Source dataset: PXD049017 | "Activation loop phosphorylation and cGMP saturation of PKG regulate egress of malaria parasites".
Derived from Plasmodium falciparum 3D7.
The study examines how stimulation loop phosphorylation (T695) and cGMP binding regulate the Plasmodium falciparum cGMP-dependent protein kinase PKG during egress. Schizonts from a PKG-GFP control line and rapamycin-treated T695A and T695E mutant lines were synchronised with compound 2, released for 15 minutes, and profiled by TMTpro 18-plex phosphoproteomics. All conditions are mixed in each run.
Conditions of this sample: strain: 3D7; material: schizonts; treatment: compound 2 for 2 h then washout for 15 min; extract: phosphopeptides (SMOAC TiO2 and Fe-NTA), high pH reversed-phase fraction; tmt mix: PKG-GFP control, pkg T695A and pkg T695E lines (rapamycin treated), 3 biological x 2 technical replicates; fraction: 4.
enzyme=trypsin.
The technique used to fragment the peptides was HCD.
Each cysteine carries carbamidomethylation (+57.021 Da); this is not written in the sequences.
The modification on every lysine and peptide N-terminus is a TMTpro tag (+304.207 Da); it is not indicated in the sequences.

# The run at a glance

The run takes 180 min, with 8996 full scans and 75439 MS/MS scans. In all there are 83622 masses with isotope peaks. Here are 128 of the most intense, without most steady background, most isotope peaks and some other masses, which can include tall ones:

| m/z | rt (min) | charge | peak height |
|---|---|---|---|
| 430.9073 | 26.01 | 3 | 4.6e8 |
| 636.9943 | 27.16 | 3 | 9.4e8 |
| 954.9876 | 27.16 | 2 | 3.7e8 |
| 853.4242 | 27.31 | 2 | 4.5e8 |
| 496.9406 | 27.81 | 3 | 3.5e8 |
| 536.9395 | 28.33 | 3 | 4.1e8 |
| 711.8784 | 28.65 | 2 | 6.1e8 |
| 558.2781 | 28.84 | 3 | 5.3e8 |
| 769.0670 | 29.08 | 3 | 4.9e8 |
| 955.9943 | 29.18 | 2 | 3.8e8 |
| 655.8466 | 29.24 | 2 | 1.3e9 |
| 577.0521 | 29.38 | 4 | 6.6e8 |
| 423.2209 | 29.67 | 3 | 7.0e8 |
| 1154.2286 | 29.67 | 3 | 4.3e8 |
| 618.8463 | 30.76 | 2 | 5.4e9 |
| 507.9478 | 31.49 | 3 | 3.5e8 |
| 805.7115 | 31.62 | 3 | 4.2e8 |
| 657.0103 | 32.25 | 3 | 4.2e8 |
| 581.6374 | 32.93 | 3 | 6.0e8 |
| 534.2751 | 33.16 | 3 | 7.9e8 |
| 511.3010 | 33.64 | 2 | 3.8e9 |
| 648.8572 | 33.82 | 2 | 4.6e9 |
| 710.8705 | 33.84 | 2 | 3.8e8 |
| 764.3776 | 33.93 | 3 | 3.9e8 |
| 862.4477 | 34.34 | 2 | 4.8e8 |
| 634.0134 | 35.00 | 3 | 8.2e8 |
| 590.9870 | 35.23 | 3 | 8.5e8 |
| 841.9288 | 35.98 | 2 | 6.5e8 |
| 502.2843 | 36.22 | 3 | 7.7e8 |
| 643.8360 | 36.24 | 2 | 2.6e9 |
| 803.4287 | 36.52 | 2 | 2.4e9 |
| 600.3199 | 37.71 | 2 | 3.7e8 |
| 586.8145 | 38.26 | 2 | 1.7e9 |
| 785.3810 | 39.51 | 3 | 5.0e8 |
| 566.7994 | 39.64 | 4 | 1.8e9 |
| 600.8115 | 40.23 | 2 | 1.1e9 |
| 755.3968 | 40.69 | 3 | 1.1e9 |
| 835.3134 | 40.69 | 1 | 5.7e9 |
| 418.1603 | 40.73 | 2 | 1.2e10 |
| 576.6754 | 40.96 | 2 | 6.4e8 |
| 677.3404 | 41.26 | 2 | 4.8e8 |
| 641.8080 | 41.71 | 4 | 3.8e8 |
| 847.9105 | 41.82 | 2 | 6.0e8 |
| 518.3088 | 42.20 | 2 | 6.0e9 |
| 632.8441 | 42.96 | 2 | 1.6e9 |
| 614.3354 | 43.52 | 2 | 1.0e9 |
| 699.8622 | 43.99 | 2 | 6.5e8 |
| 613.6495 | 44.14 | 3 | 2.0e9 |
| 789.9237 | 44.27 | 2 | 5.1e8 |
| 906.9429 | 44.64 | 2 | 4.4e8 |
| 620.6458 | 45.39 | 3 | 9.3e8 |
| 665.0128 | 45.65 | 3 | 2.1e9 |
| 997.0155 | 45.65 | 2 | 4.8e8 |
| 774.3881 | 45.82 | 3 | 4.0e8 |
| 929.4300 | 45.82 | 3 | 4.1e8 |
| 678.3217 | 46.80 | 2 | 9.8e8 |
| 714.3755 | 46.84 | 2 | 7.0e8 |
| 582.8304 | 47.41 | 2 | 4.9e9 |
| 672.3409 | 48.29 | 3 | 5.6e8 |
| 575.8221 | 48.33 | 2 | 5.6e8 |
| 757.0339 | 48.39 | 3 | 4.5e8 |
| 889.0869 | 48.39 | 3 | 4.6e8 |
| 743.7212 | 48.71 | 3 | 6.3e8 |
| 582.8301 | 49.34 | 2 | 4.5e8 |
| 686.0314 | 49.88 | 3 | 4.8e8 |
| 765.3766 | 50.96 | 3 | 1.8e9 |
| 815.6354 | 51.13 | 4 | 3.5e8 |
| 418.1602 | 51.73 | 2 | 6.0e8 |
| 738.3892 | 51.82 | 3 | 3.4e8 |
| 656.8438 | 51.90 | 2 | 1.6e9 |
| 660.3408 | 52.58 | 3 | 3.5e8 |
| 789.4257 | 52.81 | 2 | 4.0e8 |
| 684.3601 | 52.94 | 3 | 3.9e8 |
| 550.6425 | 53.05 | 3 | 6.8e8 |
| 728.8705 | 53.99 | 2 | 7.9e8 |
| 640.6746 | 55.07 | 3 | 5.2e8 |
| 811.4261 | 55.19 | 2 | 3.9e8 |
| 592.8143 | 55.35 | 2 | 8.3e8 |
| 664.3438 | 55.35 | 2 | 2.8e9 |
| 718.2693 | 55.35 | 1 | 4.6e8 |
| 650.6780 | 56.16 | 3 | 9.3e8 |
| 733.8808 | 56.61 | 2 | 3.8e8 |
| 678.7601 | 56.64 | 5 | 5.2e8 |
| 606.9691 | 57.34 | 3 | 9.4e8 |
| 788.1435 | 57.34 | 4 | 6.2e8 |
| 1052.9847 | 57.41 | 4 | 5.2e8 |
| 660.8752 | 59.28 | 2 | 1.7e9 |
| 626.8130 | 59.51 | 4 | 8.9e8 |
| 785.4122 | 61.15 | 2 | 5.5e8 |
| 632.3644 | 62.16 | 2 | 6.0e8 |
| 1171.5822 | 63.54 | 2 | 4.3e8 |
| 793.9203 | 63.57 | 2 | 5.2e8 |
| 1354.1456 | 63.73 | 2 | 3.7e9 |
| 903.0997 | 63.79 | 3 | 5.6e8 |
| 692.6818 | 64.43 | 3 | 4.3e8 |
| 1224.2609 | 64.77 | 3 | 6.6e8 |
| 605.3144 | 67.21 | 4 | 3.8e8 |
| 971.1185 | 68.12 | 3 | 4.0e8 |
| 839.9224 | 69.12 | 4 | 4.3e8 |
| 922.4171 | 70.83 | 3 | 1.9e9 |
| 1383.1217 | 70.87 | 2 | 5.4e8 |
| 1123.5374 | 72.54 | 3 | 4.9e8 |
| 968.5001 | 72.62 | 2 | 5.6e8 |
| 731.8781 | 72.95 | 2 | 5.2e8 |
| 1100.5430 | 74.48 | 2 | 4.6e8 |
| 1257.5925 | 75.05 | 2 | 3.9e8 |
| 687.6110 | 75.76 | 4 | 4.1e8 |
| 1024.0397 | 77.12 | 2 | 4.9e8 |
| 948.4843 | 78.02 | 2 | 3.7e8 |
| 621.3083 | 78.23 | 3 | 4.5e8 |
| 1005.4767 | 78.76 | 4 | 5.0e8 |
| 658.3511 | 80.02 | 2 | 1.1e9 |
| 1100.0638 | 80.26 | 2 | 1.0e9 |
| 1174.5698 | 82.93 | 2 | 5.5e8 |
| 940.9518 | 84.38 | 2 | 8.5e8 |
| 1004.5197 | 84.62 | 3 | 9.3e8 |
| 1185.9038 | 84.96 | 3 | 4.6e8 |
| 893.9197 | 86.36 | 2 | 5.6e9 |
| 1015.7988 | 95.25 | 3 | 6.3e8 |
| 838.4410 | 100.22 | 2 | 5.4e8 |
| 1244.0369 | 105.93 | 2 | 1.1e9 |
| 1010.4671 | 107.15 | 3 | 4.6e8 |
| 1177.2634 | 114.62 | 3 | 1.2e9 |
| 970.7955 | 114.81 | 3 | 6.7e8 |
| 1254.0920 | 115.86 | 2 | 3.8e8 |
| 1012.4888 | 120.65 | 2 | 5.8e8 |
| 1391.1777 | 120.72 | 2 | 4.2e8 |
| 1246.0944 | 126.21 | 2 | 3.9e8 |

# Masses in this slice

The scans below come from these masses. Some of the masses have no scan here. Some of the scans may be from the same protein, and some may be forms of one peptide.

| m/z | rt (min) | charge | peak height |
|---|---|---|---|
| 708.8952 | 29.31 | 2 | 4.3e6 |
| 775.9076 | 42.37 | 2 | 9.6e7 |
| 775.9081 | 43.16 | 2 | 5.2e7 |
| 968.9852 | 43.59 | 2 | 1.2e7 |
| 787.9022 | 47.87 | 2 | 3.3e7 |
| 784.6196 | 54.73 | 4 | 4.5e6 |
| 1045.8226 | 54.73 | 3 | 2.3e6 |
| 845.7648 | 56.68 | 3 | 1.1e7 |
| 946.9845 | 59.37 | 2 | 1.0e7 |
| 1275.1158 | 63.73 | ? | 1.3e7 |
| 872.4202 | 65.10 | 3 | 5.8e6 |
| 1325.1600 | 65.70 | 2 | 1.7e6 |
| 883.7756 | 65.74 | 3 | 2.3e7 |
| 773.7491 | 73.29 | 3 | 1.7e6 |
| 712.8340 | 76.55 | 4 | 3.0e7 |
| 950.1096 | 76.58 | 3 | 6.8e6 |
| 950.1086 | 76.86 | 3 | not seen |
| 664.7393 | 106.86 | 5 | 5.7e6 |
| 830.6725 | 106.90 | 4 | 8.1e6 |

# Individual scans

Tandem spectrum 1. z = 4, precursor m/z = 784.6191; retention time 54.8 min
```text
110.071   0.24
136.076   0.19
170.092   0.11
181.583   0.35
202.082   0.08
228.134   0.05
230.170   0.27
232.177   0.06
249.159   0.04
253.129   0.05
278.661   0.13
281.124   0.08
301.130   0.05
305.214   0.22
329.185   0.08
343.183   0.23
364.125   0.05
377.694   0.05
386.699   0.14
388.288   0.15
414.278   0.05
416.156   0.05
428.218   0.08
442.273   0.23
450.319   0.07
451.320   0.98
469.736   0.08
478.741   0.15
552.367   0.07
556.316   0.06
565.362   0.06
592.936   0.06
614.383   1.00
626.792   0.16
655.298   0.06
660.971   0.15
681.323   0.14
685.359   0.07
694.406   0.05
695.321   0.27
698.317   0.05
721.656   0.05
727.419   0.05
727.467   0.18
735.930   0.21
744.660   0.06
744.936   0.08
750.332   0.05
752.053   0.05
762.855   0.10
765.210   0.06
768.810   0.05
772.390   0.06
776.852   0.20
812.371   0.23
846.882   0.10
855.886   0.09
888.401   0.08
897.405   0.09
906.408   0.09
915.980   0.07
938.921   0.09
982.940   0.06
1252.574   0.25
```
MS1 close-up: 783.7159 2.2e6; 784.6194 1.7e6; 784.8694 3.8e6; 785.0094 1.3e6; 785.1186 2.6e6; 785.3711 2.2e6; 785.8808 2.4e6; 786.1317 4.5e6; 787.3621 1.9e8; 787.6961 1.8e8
What each peak is:
y1 +K	451.320
y2 +Y	614.383
y3 +L	727.467
b1 +H	442.273
b2 +N	556.316
b2^2	278.661
b3 +E	685.359
b3^2	343.183
b4 +S	772.390
b4^2	386.699
b8	1252.574
b8^2	626.792
b9^2 +H	695.321
b10^2 +Y	776.852
b11^2 +A	812.371
b12^2 +S	855.886
b13^2 +T	906.408
b4-18^2	377.694
b5-18^2	428.218
b6-18^2	478.741
b12-18^2	846.882
b13-18^2	897.405
a1	414.278
internal NL	228.134
internal HY	301.130
internal YDH	416.156
H immonium	110.071
Y immonium	136.076
tag ion	305.214
Potential peptides:
1) HNESTTYDHYASTTSQS[Phospho]NLYK | 30%
2) HNESTTYDHYASTTS[Phospho]QSNLYK | 25%
3) HNESTTYDHYAS[Phospho]TTSQSNLYK | 20%
4) HNESTTYDHYAST[Phospho]TSQSNLYK | 10%
The fragments leave the site open.
Source protein: Cell cycle associated protein, putative (PF3D7_1220300, Q8I5L0)

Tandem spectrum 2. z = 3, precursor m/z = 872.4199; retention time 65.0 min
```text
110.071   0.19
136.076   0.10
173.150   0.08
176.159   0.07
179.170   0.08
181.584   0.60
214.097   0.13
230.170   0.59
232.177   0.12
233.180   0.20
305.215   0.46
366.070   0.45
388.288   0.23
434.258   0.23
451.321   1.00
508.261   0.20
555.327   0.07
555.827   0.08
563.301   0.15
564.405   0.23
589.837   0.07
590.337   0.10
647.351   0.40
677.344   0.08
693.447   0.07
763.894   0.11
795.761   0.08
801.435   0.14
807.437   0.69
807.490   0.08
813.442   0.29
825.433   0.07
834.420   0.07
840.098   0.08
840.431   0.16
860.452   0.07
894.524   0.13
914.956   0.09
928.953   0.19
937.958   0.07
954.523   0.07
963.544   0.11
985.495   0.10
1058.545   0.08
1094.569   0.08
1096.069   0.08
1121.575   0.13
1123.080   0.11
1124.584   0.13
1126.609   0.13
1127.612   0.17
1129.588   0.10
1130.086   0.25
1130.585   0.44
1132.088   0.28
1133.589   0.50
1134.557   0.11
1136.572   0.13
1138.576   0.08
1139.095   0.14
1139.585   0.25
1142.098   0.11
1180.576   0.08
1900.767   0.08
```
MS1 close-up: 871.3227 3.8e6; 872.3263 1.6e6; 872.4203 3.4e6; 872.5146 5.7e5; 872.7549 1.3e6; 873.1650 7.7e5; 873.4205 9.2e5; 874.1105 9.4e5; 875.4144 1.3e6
What each peak is:
y1 +K	451.321
y2 +I	564.405
y3 +E	693.447
y4 +N	807.490
y5 +S	894.524
b1 +E	434.258
b2 +E	563.301
b3 +N	677.344
b4^2 +K	555.327
y6-98	963.544
y7-98	1126.609
b5-98^2	589.837
b6-98^2	647.351
Y immonium	136.076
tag ion	305.215
b4^2 M+1	555.827
b5-98^2 M+1	590.337
y7-98 M+1	1127.612
Potential peptides:
1) EENKS[Phospho]DYS[Phospho]SNEIK | 95%
Source protein: Cell cycle associated protein, putative (PF3D7_1220300, Q8I5L0)

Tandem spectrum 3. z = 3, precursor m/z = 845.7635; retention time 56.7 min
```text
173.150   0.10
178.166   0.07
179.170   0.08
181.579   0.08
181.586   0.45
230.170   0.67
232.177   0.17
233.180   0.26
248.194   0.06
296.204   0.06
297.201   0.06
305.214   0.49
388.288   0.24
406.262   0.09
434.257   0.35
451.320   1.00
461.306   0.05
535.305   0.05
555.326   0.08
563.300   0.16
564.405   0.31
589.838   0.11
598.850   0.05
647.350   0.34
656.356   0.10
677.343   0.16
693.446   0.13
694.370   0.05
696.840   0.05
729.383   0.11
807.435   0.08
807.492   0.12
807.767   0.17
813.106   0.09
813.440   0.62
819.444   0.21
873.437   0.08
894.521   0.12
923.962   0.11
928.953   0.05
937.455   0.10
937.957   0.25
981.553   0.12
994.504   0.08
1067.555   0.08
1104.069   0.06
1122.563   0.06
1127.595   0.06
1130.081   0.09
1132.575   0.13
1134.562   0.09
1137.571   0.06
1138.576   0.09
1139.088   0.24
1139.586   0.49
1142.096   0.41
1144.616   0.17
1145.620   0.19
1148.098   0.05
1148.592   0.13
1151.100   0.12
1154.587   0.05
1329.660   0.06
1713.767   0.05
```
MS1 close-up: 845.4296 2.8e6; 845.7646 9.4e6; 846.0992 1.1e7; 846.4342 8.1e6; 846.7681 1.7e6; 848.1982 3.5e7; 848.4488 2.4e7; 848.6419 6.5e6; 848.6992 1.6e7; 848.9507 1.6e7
Relative to scan 2, the neutral mass is about 79.97 Da lighter. The peaks in common include that scan's b2, b3, b4^2, y1, y2, y3, y4 and y5.
What each peak is:
y1 +K	451.320
y2 +I	564.405
y3 +E	693.446
y4 +N	807.492
y5 +S	894.521
y6 +S	981.553
y7 +Y	1144.616
b1 +E	434.257
b2 +E	563.300
b3 +N	677.343
b4^2 +K	555.326
y7-17	1127.595
b5-98^2	589.838
b6-98^2	647.350
b11-98^2	937.455
a1	406.262
a2	535.305
prec-98^3	813.106
tag ion	305.214
y7 M+1	1145.620
Potential peptides:
1) EENKS[Phospho]DYSSNEIK | 99%
Source protein: Cell cycle associated protein, putative (PF3D7_1220300, Q8I5L0)

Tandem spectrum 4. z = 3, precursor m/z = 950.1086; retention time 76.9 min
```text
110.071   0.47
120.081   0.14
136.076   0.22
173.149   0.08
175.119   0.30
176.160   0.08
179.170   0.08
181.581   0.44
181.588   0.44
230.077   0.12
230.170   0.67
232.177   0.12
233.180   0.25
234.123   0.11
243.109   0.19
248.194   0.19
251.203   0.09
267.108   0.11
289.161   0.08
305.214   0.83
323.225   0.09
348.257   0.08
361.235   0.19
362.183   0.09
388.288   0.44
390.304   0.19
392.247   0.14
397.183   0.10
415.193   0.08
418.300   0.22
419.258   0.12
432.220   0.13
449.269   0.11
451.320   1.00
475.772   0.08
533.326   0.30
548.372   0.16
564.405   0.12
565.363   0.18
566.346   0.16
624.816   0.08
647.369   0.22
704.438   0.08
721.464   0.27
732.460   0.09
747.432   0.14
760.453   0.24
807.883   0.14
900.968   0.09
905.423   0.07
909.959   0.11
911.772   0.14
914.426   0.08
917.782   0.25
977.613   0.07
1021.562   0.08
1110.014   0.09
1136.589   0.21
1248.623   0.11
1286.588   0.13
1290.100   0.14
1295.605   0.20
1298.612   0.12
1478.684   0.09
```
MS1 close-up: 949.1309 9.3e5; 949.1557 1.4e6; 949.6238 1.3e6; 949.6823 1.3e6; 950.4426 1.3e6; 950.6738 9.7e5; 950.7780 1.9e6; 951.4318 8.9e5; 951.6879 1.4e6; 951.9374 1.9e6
What each peak is:
y1 +K	451.320
y3 +NR	721.464
y3^2	361.235
y5^2 +ND	475.772
b1 +I	418.300
b2 +D	533.326
b3 +N	647.369
b4 +L	760.453
b6 +FN	1021.562
b7 +D	1136.589
y3-17	704.438
y8-98	1248.623
y8-98^2	624.816
y11-98^2	807.883
a1	390.304
a4	732.460
H immonium	110.071
F immonium	120.081
tag ion	305.214
Potential peptides:
1) IDNLFNDHNDNS[Phospho]DNDNRK | 98%
Source protein: Cell cycle associated protein, putative (PF3D7_1220300, Q8I5L0)

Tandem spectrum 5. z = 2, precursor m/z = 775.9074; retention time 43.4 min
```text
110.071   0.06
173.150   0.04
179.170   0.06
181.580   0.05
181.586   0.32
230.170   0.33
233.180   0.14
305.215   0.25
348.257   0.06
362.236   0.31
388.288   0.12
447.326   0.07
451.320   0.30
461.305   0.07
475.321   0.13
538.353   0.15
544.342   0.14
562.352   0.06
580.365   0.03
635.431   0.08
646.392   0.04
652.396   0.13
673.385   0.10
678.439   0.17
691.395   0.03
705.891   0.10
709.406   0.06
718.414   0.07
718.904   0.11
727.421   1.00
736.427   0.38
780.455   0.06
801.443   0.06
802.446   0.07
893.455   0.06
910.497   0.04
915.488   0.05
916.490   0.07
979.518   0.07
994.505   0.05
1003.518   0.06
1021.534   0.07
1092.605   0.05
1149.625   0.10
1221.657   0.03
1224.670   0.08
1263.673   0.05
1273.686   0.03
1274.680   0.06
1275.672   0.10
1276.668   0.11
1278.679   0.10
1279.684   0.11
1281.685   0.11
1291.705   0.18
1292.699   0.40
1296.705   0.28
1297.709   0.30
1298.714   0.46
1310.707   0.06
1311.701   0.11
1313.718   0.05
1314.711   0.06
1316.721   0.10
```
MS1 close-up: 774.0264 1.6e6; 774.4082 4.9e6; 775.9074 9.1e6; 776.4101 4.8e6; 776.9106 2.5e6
What each peak is:
y1 +K	451.320
y2 +S	538.353
y3 +N	652.396
y4 +Q	780.455
b1 +G	362.236
b2 +L	475.321
b3-98	544.342
b4-98	673.385
b5-98	801.443
b6-98	915.488
a2	447.326
tag ion	305.215
Potential peptides:
1) GLS[Phospho]EQNSK | 99%
Source protein: Uncharacterized protein (PF3D7_0903600.1, A0A143ZVB6)

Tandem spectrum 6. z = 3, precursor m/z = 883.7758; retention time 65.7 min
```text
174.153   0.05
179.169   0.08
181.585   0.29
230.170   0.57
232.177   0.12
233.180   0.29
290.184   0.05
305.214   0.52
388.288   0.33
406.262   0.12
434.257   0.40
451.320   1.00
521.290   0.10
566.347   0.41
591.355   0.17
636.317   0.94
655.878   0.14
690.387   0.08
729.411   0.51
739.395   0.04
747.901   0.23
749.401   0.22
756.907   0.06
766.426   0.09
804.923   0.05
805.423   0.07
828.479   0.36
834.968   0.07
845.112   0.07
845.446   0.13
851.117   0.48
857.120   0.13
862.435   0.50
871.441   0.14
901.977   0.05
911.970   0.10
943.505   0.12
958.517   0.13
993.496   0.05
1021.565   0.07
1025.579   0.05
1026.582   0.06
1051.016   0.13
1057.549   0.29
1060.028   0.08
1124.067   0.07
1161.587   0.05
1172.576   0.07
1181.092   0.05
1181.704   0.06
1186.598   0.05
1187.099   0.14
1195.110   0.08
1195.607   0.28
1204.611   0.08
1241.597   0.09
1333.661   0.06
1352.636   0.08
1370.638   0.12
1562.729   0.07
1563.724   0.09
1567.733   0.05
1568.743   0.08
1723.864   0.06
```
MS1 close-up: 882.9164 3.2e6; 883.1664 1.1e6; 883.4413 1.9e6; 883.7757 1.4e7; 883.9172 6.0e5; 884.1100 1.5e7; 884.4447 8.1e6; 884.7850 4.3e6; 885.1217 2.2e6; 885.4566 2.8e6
What each peak is:
y1 +K	451.320
y2 +D	566.347
y3 +Y	729.411
y4 +V	828.479
y5 +D	943.505
y6 +N	1057.549
y7 +D	1172.576
b1 +E	434.257
b2 +S	521.290
b3 +D	636.317
b4 +I	749.401
b5 +K	1181.704
b5^2	591.355
b6^2 +E	655.878
y8-98	1241.597
y9-98	1370.638
y10-98^2	901.977
y11-98^2	958.517
b7-98^2	690.387
b8-98^2	747.901
b9-98^2	804.923
b10-98	1723.864
b10-98^2	862.435
b11-98^2	911.970
b12-98^2	993.496
b13-98^2	1051.016
a1	406.262
prec-98^3	851.117
tag ion	305.214
b9-98^2 M+1	805.423
Potential peptides:
1) ESDIKES[Phospho]DNDVYDK | 99%
Source protein: ATP-dependent RNA helicase DHR1, putative (PF3D7_1302700, Q8IET8)

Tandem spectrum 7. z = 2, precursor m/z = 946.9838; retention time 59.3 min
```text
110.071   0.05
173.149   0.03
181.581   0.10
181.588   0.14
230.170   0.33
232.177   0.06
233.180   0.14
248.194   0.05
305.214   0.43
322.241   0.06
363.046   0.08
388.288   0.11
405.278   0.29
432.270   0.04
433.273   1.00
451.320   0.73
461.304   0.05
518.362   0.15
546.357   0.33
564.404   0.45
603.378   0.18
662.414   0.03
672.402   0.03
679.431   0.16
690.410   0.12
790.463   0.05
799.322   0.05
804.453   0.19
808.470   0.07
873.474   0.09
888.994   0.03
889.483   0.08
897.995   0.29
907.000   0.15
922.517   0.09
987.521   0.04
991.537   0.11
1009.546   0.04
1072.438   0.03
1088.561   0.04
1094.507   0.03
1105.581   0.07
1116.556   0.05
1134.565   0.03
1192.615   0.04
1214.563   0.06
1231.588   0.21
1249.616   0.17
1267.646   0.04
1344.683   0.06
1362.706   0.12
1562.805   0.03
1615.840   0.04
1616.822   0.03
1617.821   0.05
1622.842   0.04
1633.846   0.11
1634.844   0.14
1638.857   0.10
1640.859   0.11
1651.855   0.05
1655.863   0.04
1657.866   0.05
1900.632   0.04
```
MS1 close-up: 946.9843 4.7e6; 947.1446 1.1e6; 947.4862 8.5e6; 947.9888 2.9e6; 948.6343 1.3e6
What each peak is:
y1 +K	451.320
y2 +I	564.404
y3 +D	679.431
y4 +E	808.470
y5 +N	922.517
b1 +Q	433.273
b2 +I	546.357
b3 +G	603.378
b4 +S	690.410
b5 +N	804.453
y4-18	790.463
y6-98	991.537
y7-98	1105.581
y8-98	1192.615
b4-18	672.402
b6-98	873.474
b7-98	987.521
b8-98	1116.556
b9-98	1231.588
b10-98	1344.683
a1	405.278
a2	518.362
a4	662.414
prec-98^2	897.995
tag ion	305.214
Potential peptides:
1) QIGSNS[Phospho]NEDIK | 99%
Source protein: Uncharacterized protein (PF3D7_0903600.1, A0A143ZVB6)

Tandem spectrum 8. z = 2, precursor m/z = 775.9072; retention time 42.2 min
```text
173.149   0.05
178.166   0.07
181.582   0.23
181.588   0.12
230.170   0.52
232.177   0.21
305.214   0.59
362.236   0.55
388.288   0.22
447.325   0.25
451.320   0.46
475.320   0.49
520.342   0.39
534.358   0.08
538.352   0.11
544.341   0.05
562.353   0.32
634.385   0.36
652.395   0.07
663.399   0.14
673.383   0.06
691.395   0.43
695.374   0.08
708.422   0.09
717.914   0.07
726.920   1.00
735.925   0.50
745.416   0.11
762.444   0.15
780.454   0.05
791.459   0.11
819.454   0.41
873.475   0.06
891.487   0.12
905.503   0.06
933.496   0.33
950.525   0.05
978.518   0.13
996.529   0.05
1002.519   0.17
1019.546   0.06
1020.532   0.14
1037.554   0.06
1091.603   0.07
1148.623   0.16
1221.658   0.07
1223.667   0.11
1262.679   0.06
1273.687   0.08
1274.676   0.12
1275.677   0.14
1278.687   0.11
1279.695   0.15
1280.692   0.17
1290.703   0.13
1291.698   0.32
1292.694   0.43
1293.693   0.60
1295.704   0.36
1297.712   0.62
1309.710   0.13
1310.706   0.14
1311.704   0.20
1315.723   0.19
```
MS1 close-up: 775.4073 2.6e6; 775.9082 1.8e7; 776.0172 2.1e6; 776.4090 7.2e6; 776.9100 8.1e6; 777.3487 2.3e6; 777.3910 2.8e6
Same precursor as scan 5. A modification may sit on another residue here, which would move the fragments between the two sites. The peaks in common include scan 5's b1, b2 and y1.
What each peak is:
y1 +K	451.320
b1 +G	362.236
b2 +L	475.320
b3 +S	562.353
b4 +E	691.395
b5 +Q	819.454
b6 +N	933.496
y2-98	520.342
y3-98	634.385
y4-98	762.444
y5-98	891.487
y6-98	978.518
y7-98	1091.603
b3-18	544.341
b4-18	673.383
b7-98	1002.519
a2	447.325
a3	534.358
a4	663.399
a5	791.459
a6	905.503
prec-98^2	726.920
tag ion	305.214
Potential peptides:
1) GLSEQNS[Phospho]K | 99%
Source protein: Uncharacterized protein (PF3D7_0903600.1, A0A143ZVB6)

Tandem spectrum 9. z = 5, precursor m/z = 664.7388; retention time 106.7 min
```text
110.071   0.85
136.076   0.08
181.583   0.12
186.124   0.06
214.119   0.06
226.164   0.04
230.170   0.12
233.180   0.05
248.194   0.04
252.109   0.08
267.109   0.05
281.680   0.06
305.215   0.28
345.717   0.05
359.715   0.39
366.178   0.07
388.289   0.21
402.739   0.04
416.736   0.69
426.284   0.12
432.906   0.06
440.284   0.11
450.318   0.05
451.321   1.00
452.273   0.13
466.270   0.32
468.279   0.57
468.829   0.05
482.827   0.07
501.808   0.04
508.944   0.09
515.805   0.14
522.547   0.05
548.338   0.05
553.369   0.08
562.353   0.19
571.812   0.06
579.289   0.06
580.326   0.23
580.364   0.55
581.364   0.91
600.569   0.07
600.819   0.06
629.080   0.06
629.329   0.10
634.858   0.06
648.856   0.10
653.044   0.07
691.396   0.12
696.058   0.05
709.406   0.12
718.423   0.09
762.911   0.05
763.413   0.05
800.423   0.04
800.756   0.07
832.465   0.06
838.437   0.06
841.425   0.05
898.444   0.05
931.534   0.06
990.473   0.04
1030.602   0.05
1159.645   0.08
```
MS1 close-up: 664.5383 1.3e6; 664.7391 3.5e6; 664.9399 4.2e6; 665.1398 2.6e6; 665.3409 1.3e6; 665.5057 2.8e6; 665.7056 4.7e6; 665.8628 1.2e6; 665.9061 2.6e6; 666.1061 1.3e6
What each peak is:
y1 +K	451.321
y1^2	226.164
y2 +E	580.364
y3 +E	709.406
y9^2	898.444
b1 +Y	468.279
b2 +I	581.364
b3 +H	718.423
b3^2	359.715
b4 +N	832.465
b4^2	416.736
b5 +V	931.534
b5^2	466.270
b6 +V	1030.602
b6^2	515.805
b7 +E	1159.645
b7^2	580.326
b8^2 +H	648.856
b8^3	432.906
b10^2 +LD	762.911
b10^3	508.944
b11^3 +K	653.044
b12^3 +E	696.058
y2-18	562.353
y2-18^2	281.680
y3-18	691.396
b7-17^2	571.812
a1	440.284
a2	553.369
internal NV-28	186.124
internal NV	214.119
internal HN	252.109
internal EH	267.109
internal VEH	366.178
internal DK	548.338
H immonium	110.071
Y immonium	136.076
tag ion	305.215
b10^2 M+1	763.413
Potential peptides:
1) YIHNVVEHLDKEES[Phospho]DNEEK | 99%
Source protein: Uncharacterized protein (PF3D7_0903600.1, A0A143ZVB6)

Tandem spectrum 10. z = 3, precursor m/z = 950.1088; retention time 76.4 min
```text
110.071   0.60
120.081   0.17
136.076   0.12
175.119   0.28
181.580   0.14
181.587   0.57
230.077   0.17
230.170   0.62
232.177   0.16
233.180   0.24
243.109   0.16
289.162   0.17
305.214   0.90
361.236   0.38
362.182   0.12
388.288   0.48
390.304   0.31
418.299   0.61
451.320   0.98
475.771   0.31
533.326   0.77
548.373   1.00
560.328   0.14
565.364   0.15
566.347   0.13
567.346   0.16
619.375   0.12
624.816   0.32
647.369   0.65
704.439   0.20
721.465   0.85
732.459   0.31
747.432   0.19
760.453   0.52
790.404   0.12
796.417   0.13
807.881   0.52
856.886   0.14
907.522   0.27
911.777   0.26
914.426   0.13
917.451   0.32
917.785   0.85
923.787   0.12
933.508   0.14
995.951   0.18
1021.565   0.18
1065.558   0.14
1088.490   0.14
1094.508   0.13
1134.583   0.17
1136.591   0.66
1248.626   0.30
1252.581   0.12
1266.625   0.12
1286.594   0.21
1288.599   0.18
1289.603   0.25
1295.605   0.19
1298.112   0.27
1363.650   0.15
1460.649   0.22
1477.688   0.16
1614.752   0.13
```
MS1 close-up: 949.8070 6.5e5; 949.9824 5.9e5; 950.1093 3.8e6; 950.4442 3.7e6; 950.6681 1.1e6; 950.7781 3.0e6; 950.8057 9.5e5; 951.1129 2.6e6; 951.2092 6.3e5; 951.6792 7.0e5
Same precursor as scan 4 and at about the same time. The peaks in common include scan 4's b3, b4, b6, b7, y1, y3, y3^2 and y5^2.
What each peak is:
y1 +K	451.320
y3 +NR	721.465
y3^2	361.236
y5^2 +ND	475.771
y6 +D	1065.558
b1 +I	418.299
b2 +D	533.326
b3 +N	647.369
b4 +L	760.453
b5 +F	907.522
b6 +N	1021.565
b7 +D	1136.591
y3-17	704.439
y5-17	933.508
y7-98	1134.583
y8-98	1248.626
y8-98^2	624.816
y9-98	1363.650
y10-98	1477.688
y11-98	1614.752
y11-98^2	807.881
y14-98^2	995.951
a1	390.304
a3	619.375
a4	732.459
prec-98^3	917.451
internal DN	230.077
H immonium	110.071
F immonium	120.081
tag ion	305.214
prec-98^3 M+1	917.785
Potential peptides:
1) IDNLFNDHNDNS[Phospho]DNDNRK | 99%
Source protein: Cell cycle associated protein, putative (PF3D7_1220300, Q8I5L0)

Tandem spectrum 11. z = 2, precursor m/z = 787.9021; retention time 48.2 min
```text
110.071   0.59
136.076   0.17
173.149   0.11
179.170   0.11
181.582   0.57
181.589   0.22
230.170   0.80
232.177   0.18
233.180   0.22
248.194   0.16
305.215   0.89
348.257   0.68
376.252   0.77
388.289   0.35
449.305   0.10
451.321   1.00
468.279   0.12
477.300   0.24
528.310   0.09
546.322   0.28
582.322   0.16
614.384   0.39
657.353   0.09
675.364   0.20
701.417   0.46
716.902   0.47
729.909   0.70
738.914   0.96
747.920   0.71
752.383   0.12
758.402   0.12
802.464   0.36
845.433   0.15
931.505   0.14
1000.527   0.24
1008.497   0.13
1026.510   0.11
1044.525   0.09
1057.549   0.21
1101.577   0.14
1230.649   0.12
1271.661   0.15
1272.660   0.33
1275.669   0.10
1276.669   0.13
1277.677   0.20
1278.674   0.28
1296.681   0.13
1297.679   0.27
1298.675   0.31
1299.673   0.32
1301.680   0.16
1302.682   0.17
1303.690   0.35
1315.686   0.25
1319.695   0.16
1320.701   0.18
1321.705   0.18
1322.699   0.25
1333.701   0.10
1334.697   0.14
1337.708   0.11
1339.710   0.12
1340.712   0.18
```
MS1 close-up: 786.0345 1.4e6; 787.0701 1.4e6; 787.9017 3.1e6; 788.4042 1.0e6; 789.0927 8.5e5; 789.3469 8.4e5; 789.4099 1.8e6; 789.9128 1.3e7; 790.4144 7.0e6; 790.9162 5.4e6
What each peak is:
y1 +K	451.321
y2 +Y	614.384
y3 +S	701.417
y4 +T	802.464
y5 +E	931.505
b1 +A	376.252
b2 +T	477.300
y6-98	1000.527
y7-98	1101.577
b3-98	546.322
b4-98	675.364
b7-98	1026.510
a1	348.257
a2	449.305
prec-98^2	738.914
Y immonium	136.076
tag ion	305.215
Potential peptides:
1) ATS[Phospho]ETSYK | 99%
Source protein: Cell cycle associated protein, putative (PF3D7_1220300, Q8I5L0)

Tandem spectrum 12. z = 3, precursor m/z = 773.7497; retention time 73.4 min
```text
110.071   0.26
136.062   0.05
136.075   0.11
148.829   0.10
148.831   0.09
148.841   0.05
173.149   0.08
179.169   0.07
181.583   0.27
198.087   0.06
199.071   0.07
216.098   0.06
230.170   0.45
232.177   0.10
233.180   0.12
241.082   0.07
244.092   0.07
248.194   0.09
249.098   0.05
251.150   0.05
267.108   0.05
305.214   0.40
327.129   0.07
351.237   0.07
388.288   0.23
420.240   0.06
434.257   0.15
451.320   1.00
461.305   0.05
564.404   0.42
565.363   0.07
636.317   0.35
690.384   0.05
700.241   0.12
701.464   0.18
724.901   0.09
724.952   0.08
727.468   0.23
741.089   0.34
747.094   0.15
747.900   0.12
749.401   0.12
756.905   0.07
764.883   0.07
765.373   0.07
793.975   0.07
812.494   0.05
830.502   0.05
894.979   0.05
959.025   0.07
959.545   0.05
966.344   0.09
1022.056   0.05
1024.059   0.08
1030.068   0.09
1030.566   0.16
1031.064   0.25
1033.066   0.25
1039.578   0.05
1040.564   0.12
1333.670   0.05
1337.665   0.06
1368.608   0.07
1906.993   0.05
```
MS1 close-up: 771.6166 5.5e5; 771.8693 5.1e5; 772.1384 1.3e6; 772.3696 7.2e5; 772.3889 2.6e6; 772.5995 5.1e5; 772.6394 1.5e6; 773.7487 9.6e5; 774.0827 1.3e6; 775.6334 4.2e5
What each peak is:
y1 +K	451.320
y2 +I	564.404
y3 +Y	727.468
b1 +E	434.257
b3 +SD	636.317
b4 +I	749.401
y6-98	1040.564
b7-98^2	690.384
b8-98^2	747.900
prec-98^3	741.089
Y immonium	136.075
tag ion	305.214
Potential peptides:
1) ESDIKES[Phospho]DYIK | 99%
Source protein: ATP-dependent RNA helicase DHR1, putative (PF3D7_1302700, Q8IET8)

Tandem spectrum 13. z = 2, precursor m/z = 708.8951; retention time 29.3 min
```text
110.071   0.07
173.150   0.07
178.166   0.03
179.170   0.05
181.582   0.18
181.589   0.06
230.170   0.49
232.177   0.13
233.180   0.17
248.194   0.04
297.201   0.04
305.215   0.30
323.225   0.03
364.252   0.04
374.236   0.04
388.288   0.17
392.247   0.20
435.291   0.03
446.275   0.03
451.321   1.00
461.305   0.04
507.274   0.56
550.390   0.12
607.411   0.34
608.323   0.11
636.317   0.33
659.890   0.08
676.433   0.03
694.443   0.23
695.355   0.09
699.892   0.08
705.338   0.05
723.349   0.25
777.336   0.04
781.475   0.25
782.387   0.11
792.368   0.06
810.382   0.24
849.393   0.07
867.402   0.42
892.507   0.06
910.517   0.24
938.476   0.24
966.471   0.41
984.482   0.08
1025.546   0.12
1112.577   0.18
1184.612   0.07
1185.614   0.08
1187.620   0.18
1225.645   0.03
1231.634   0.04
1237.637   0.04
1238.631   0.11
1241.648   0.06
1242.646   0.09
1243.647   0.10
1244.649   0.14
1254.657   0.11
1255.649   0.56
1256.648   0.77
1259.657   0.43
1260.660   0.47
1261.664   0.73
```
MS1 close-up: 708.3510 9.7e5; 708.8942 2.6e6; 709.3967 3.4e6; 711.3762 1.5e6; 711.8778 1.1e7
What each peak is:
y1 +K	451.321
y2 +V	550.390
y3 +G	607.411
y4 +S	694.443
y5 +S	781.475
y6 +E	910.517
y7 +D	1025.546
b1 +S	392.247
b2 +D	507.274
b3 +E	636.317
b4 +S	723.349
b5 +S	810.382
b6 +G	867.402
b7 +V	966.471
y4-18	676.433
y6-18	892.507
b4-18	705.338
b5-18	792.368
b6-18	849.393
a1	364.252
a3	608.323
a4	695.355
a5	782.387
a7	938.476
prec-18^2	699.892
tag ion	305.215
Potential peptides:
1) SDESSGVK | 99%
Source protein: Endoplasmic reticulum-resident calcium binding protein (ERC, Q8IIR7)

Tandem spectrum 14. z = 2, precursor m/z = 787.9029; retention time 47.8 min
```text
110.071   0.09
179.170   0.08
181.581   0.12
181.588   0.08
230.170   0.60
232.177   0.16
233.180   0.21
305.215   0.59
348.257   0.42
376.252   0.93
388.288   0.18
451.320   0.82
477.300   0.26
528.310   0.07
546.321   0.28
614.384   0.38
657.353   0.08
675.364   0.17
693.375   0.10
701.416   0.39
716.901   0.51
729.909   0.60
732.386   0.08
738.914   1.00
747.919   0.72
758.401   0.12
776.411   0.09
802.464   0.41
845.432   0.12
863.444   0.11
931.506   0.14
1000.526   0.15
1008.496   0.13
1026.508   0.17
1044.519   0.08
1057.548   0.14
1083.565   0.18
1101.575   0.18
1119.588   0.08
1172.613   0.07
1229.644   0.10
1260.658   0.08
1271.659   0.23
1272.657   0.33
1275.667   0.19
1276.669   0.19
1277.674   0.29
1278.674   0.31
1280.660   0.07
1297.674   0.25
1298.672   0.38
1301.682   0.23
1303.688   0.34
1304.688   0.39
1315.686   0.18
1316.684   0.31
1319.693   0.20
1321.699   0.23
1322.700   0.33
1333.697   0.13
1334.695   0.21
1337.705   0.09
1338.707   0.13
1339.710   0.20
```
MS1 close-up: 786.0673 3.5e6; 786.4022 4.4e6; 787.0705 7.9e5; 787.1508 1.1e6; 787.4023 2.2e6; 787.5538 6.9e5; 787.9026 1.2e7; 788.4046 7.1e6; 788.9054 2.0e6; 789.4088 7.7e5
The same precursor as scan 11 and at about the same time. The peaks in common include that scan's b1, b2, y1, y2, y3, y4 and y5.
What each peak is:
y1 +K	451.320
y2 +Y	614.384
y3 +S	701.416
y4 +T	802.464
y5 +E	931.506
b1 +A	376.252
b2 +T	477.300
y6-98	1000.526
y7-98	1101.575
b3-98	546.321
b4-98	675.364
b5-98	776.411
b6-98	863.444
b7-98	1026.508
a1	348.257
prec-98^2	738.914
tag ion	305.215
Potential peptides:
1) ATS[Phospho]ETSYK | 99%
Source protein: Cell cycle associated protein, putative (PF3D7_1220300, Q8I5L0)

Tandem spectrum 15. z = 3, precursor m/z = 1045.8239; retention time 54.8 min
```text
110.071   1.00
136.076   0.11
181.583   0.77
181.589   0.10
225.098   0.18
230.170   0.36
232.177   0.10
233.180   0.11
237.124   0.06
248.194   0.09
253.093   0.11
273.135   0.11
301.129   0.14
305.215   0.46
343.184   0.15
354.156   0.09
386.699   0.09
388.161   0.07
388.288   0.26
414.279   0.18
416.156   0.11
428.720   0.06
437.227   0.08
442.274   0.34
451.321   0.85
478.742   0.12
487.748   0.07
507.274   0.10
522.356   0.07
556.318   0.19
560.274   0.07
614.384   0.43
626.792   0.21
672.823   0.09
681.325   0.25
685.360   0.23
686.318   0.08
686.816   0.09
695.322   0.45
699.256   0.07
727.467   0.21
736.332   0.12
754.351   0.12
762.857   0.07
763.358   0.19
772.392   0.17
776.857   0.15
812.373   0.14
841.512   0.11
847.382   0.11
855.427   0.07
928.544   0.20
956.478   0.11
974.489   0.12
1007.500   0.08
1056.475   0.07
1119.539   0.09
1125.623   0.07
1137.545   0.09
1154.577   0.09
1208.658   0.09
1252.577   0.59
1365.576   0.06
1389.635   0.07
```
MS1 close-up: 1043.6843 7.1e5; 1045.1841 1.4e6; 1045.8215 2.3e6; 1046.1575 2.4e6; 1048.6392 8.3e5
What each peak is:
y1 +K	451.321
y2 +Y	614.384
y3 +L	727.467
y4 +N	841.512
y5 +S	928.544
b1 +H	442.274
b2 +N	556.318
b3 +E	685.360
b3^2	343.184
b4 +S	772.392
b4^2	386.699
b5^2 +T	437.227
b6 +T	974.489
b6^2	487.748
b7 +Y	1137.545
b8 +D	1252.577
b8^2	626.792
b9 +H	1389.635
b9^2	695.322
b10^2 +Y	776.857
b11^2 +A	812.373
y7-98	1125.623
b5-18	855.427
b6-18	956.478
b6-18^2	478.742
b7-18	1119.539
b7-18^2	560.274
b9-18^2	686.318
b9-17^2	686.816
b12-17^2	847.382
a1	414.279
internal DH-28	225.098
internal DH	253.093
internal HY-28	273.135
internal HY	301.129
internal YDH	416.156
H immonium	110.071
Y immonium	136.076
tag ion	305.215
Potential peptides:
1) HNESTTYDHYASTTS[Phospho]QSNLYK | 65%
2) HNESTTYDHYAS[Phospho]TTSQSNLYK | 10%
3) HNESTTYDHYASTT[Phospho]SQSNLYK | 10%
4) HNESTTYDHYAST[Phospho]TSQSNLYK | 10%
The fragments leave the site open.
Source protein: Cell cycle associated protein, putative (PF3D7_1220300, Q8I5L0)

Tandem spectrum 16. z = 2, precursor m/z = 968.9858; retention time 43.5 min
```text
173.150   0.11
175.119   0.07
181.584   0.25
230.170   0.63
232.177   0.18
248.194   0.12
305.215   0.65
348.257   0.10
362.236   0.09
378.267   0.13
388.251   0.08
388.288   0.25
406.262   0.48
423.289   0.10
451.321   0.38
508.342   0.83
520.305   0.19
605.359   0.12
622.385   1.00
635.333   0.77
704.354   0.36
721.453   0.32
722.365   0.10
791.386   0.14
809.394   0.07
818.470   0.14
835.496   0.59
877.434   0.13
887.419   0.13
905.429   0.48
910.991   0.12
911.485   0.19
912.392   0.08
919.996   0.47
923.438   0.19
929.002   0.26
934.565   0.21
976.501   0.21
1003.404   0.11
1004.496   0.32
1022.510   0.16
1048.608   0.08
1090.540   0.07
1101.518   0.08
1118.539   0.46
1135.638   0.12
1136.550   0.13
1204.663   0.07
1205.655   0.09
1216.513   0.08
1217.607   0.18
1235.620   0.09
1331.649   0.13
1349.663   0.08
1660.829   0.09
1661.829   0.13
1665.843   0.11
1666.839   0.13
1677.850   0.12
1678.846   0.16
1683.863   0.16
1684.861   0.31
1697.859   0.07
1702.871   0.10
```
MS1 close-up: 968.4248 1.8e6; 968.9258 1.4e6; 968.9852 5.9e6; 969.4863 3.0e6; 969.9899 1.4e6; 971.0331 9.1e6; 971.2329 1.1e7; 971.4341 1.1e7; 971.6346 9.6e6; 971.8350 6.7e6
What each peak is:
y1 +K	451.321
y2 +G	508.342
y3 +N	622.385
y4 +V	721.453
y5 +N	835.496
y6 +V	934.565
y7 +N	1048.608
b1 +T	406.262
b2 +N	520.305
b3 +D	635.333
b4 +S	722.365
b6 +S[Phospho]N	1003.404
b8 +VN	1216.513
y3-17	605.359
y5-17	818.470
y9-98	1204.663
b4-18	704.354
b5-98	791.386
b6-98	905.429
b7-98	1004.496
b8-98	1118.539
b9-98	1217.607
b10-98	1331.649
a1	378.267
prec-98^2	919.996
tag ion	305.215
Potential peptides:
1) TNDSS[Phospho]NVNVNGK | 55%
2) TNDS[Phospho]SNVNVNGK | 40%
The fragments leave the site open.
Source protein: Cell cycle associated protein, putative (PF3D7_1220300, Q8I5L0)

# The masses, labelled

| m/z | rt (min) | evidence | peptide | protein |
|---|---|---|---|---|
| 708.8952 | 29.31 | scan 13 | SDESSGVK | ERC |
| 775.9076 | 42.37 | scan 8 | GLSEQNS[Phospho]K | Uncharacterized protein (A0A143ZVB6) |
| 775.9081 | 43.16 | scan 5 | GLS[Phospho]EQNSK | Uncharacterized protein (A0A143ZVB6) |
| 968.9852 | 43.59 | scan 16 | TNDSS[Phospho]NVNVNGK (site uncertain) | Cell cycle associated protein, putative (Q8I5L0) |
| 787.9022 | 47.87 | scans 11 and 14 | ATS[Phospho]ETSYK | Cell cycle associated protein, putative (Q8I5L0) |
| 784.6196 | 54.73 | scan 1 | HNESTTYDHYASTTSQS[Phospho]NLYK (site uncertain) | Cell cycle associated protein, putative (Q8I5L0) |
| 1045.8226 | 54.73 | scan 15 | HNESTTYDHYASTTS[Phospho]QSNLYK (site uncertain) | Cell cycle associated protein, putative (Q8I5L0) |
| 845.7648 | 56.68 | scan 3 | EENKS[Phospho]DYSSNEIK | Cell cycle associated protein, putative (Q8I5L0) |
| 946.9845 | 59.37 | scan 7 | QIGSNS[Phospho]NEDIK | Uncharacterized protein (A0A143ZVB6) |
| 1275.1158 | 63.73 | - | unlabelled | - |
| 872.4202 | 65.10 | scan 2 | EENKS[Phospho]DYS[Phospho]SNEIK | Cell cycle associated protein, putative (Q8I5L0) |
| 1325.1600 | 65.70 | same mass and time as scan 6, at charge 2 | ESDIKES[Phospho]DNDVYDK | ATP-dependent RNA helicase DHR1, putative (Q8IET8) |
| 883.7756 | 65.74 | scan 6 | ESDIKES[Phospho]DNDVYDK | ATP-dependent RNA helicase DHR1, putative (Q8IET8) |
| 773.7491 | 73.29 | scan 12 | ESDIKES[Phospho]DYIK | ATP-dependent RNA helicase DHR1, putative (Q8IET8) |
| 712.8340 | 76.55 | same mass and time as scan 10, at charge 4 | IDNLFNDHNDNS[Phospho]DNDNRK | Cell cycle associated protein, putative (Q8I5L0) |
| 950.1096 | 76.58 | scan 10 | IDNLFNDHNDNS[Phospho]DNDNRK | Cell cycle associated protein, putative (Q8I5L0) |
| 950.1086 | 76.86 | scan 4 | IDNLFNDHNDNS[Phospho]DNDNRK | Cell cycle associated protein, putative (Q8I5L0) |
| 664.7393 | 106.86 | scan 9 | YIHNVVEHLDKEES[Phospho]DNEEK | Uncharacterized protein (A0A143ZVB6) |
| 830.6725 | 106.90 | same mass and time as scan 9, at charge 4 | YIHNVVEHLDKEES[Phospho]DNEEK | Uncharacterized protein (A0A143ZVB6) |

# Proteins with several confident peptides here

- Scans 1, 2, 3, 4, 10, 11, 14, 15 and 16: 5 peptides of Cell cycle associated protein, putative (PF3D7_1220300, Q8I5L0). These scans cover residues 220-232, 346-353, 745-756, 1288-1308 and 2080-2097 of its 2705 residues.
- Scans 5, 7, 8 and 9: 3 peptides of Uncharacterized protein (PF3D7_0903600.1, A0A143ZVB6). These scans cover residues 153-179 and 440-450 of its 760 residues.
- Scans 6 and 12: 2 peptides of ATP-dependent RNA helicase DHR1, putative (PF3D7_1302700, Q8IET8). These scans cover residues 770-780 and 827-840 of its 1566 residues.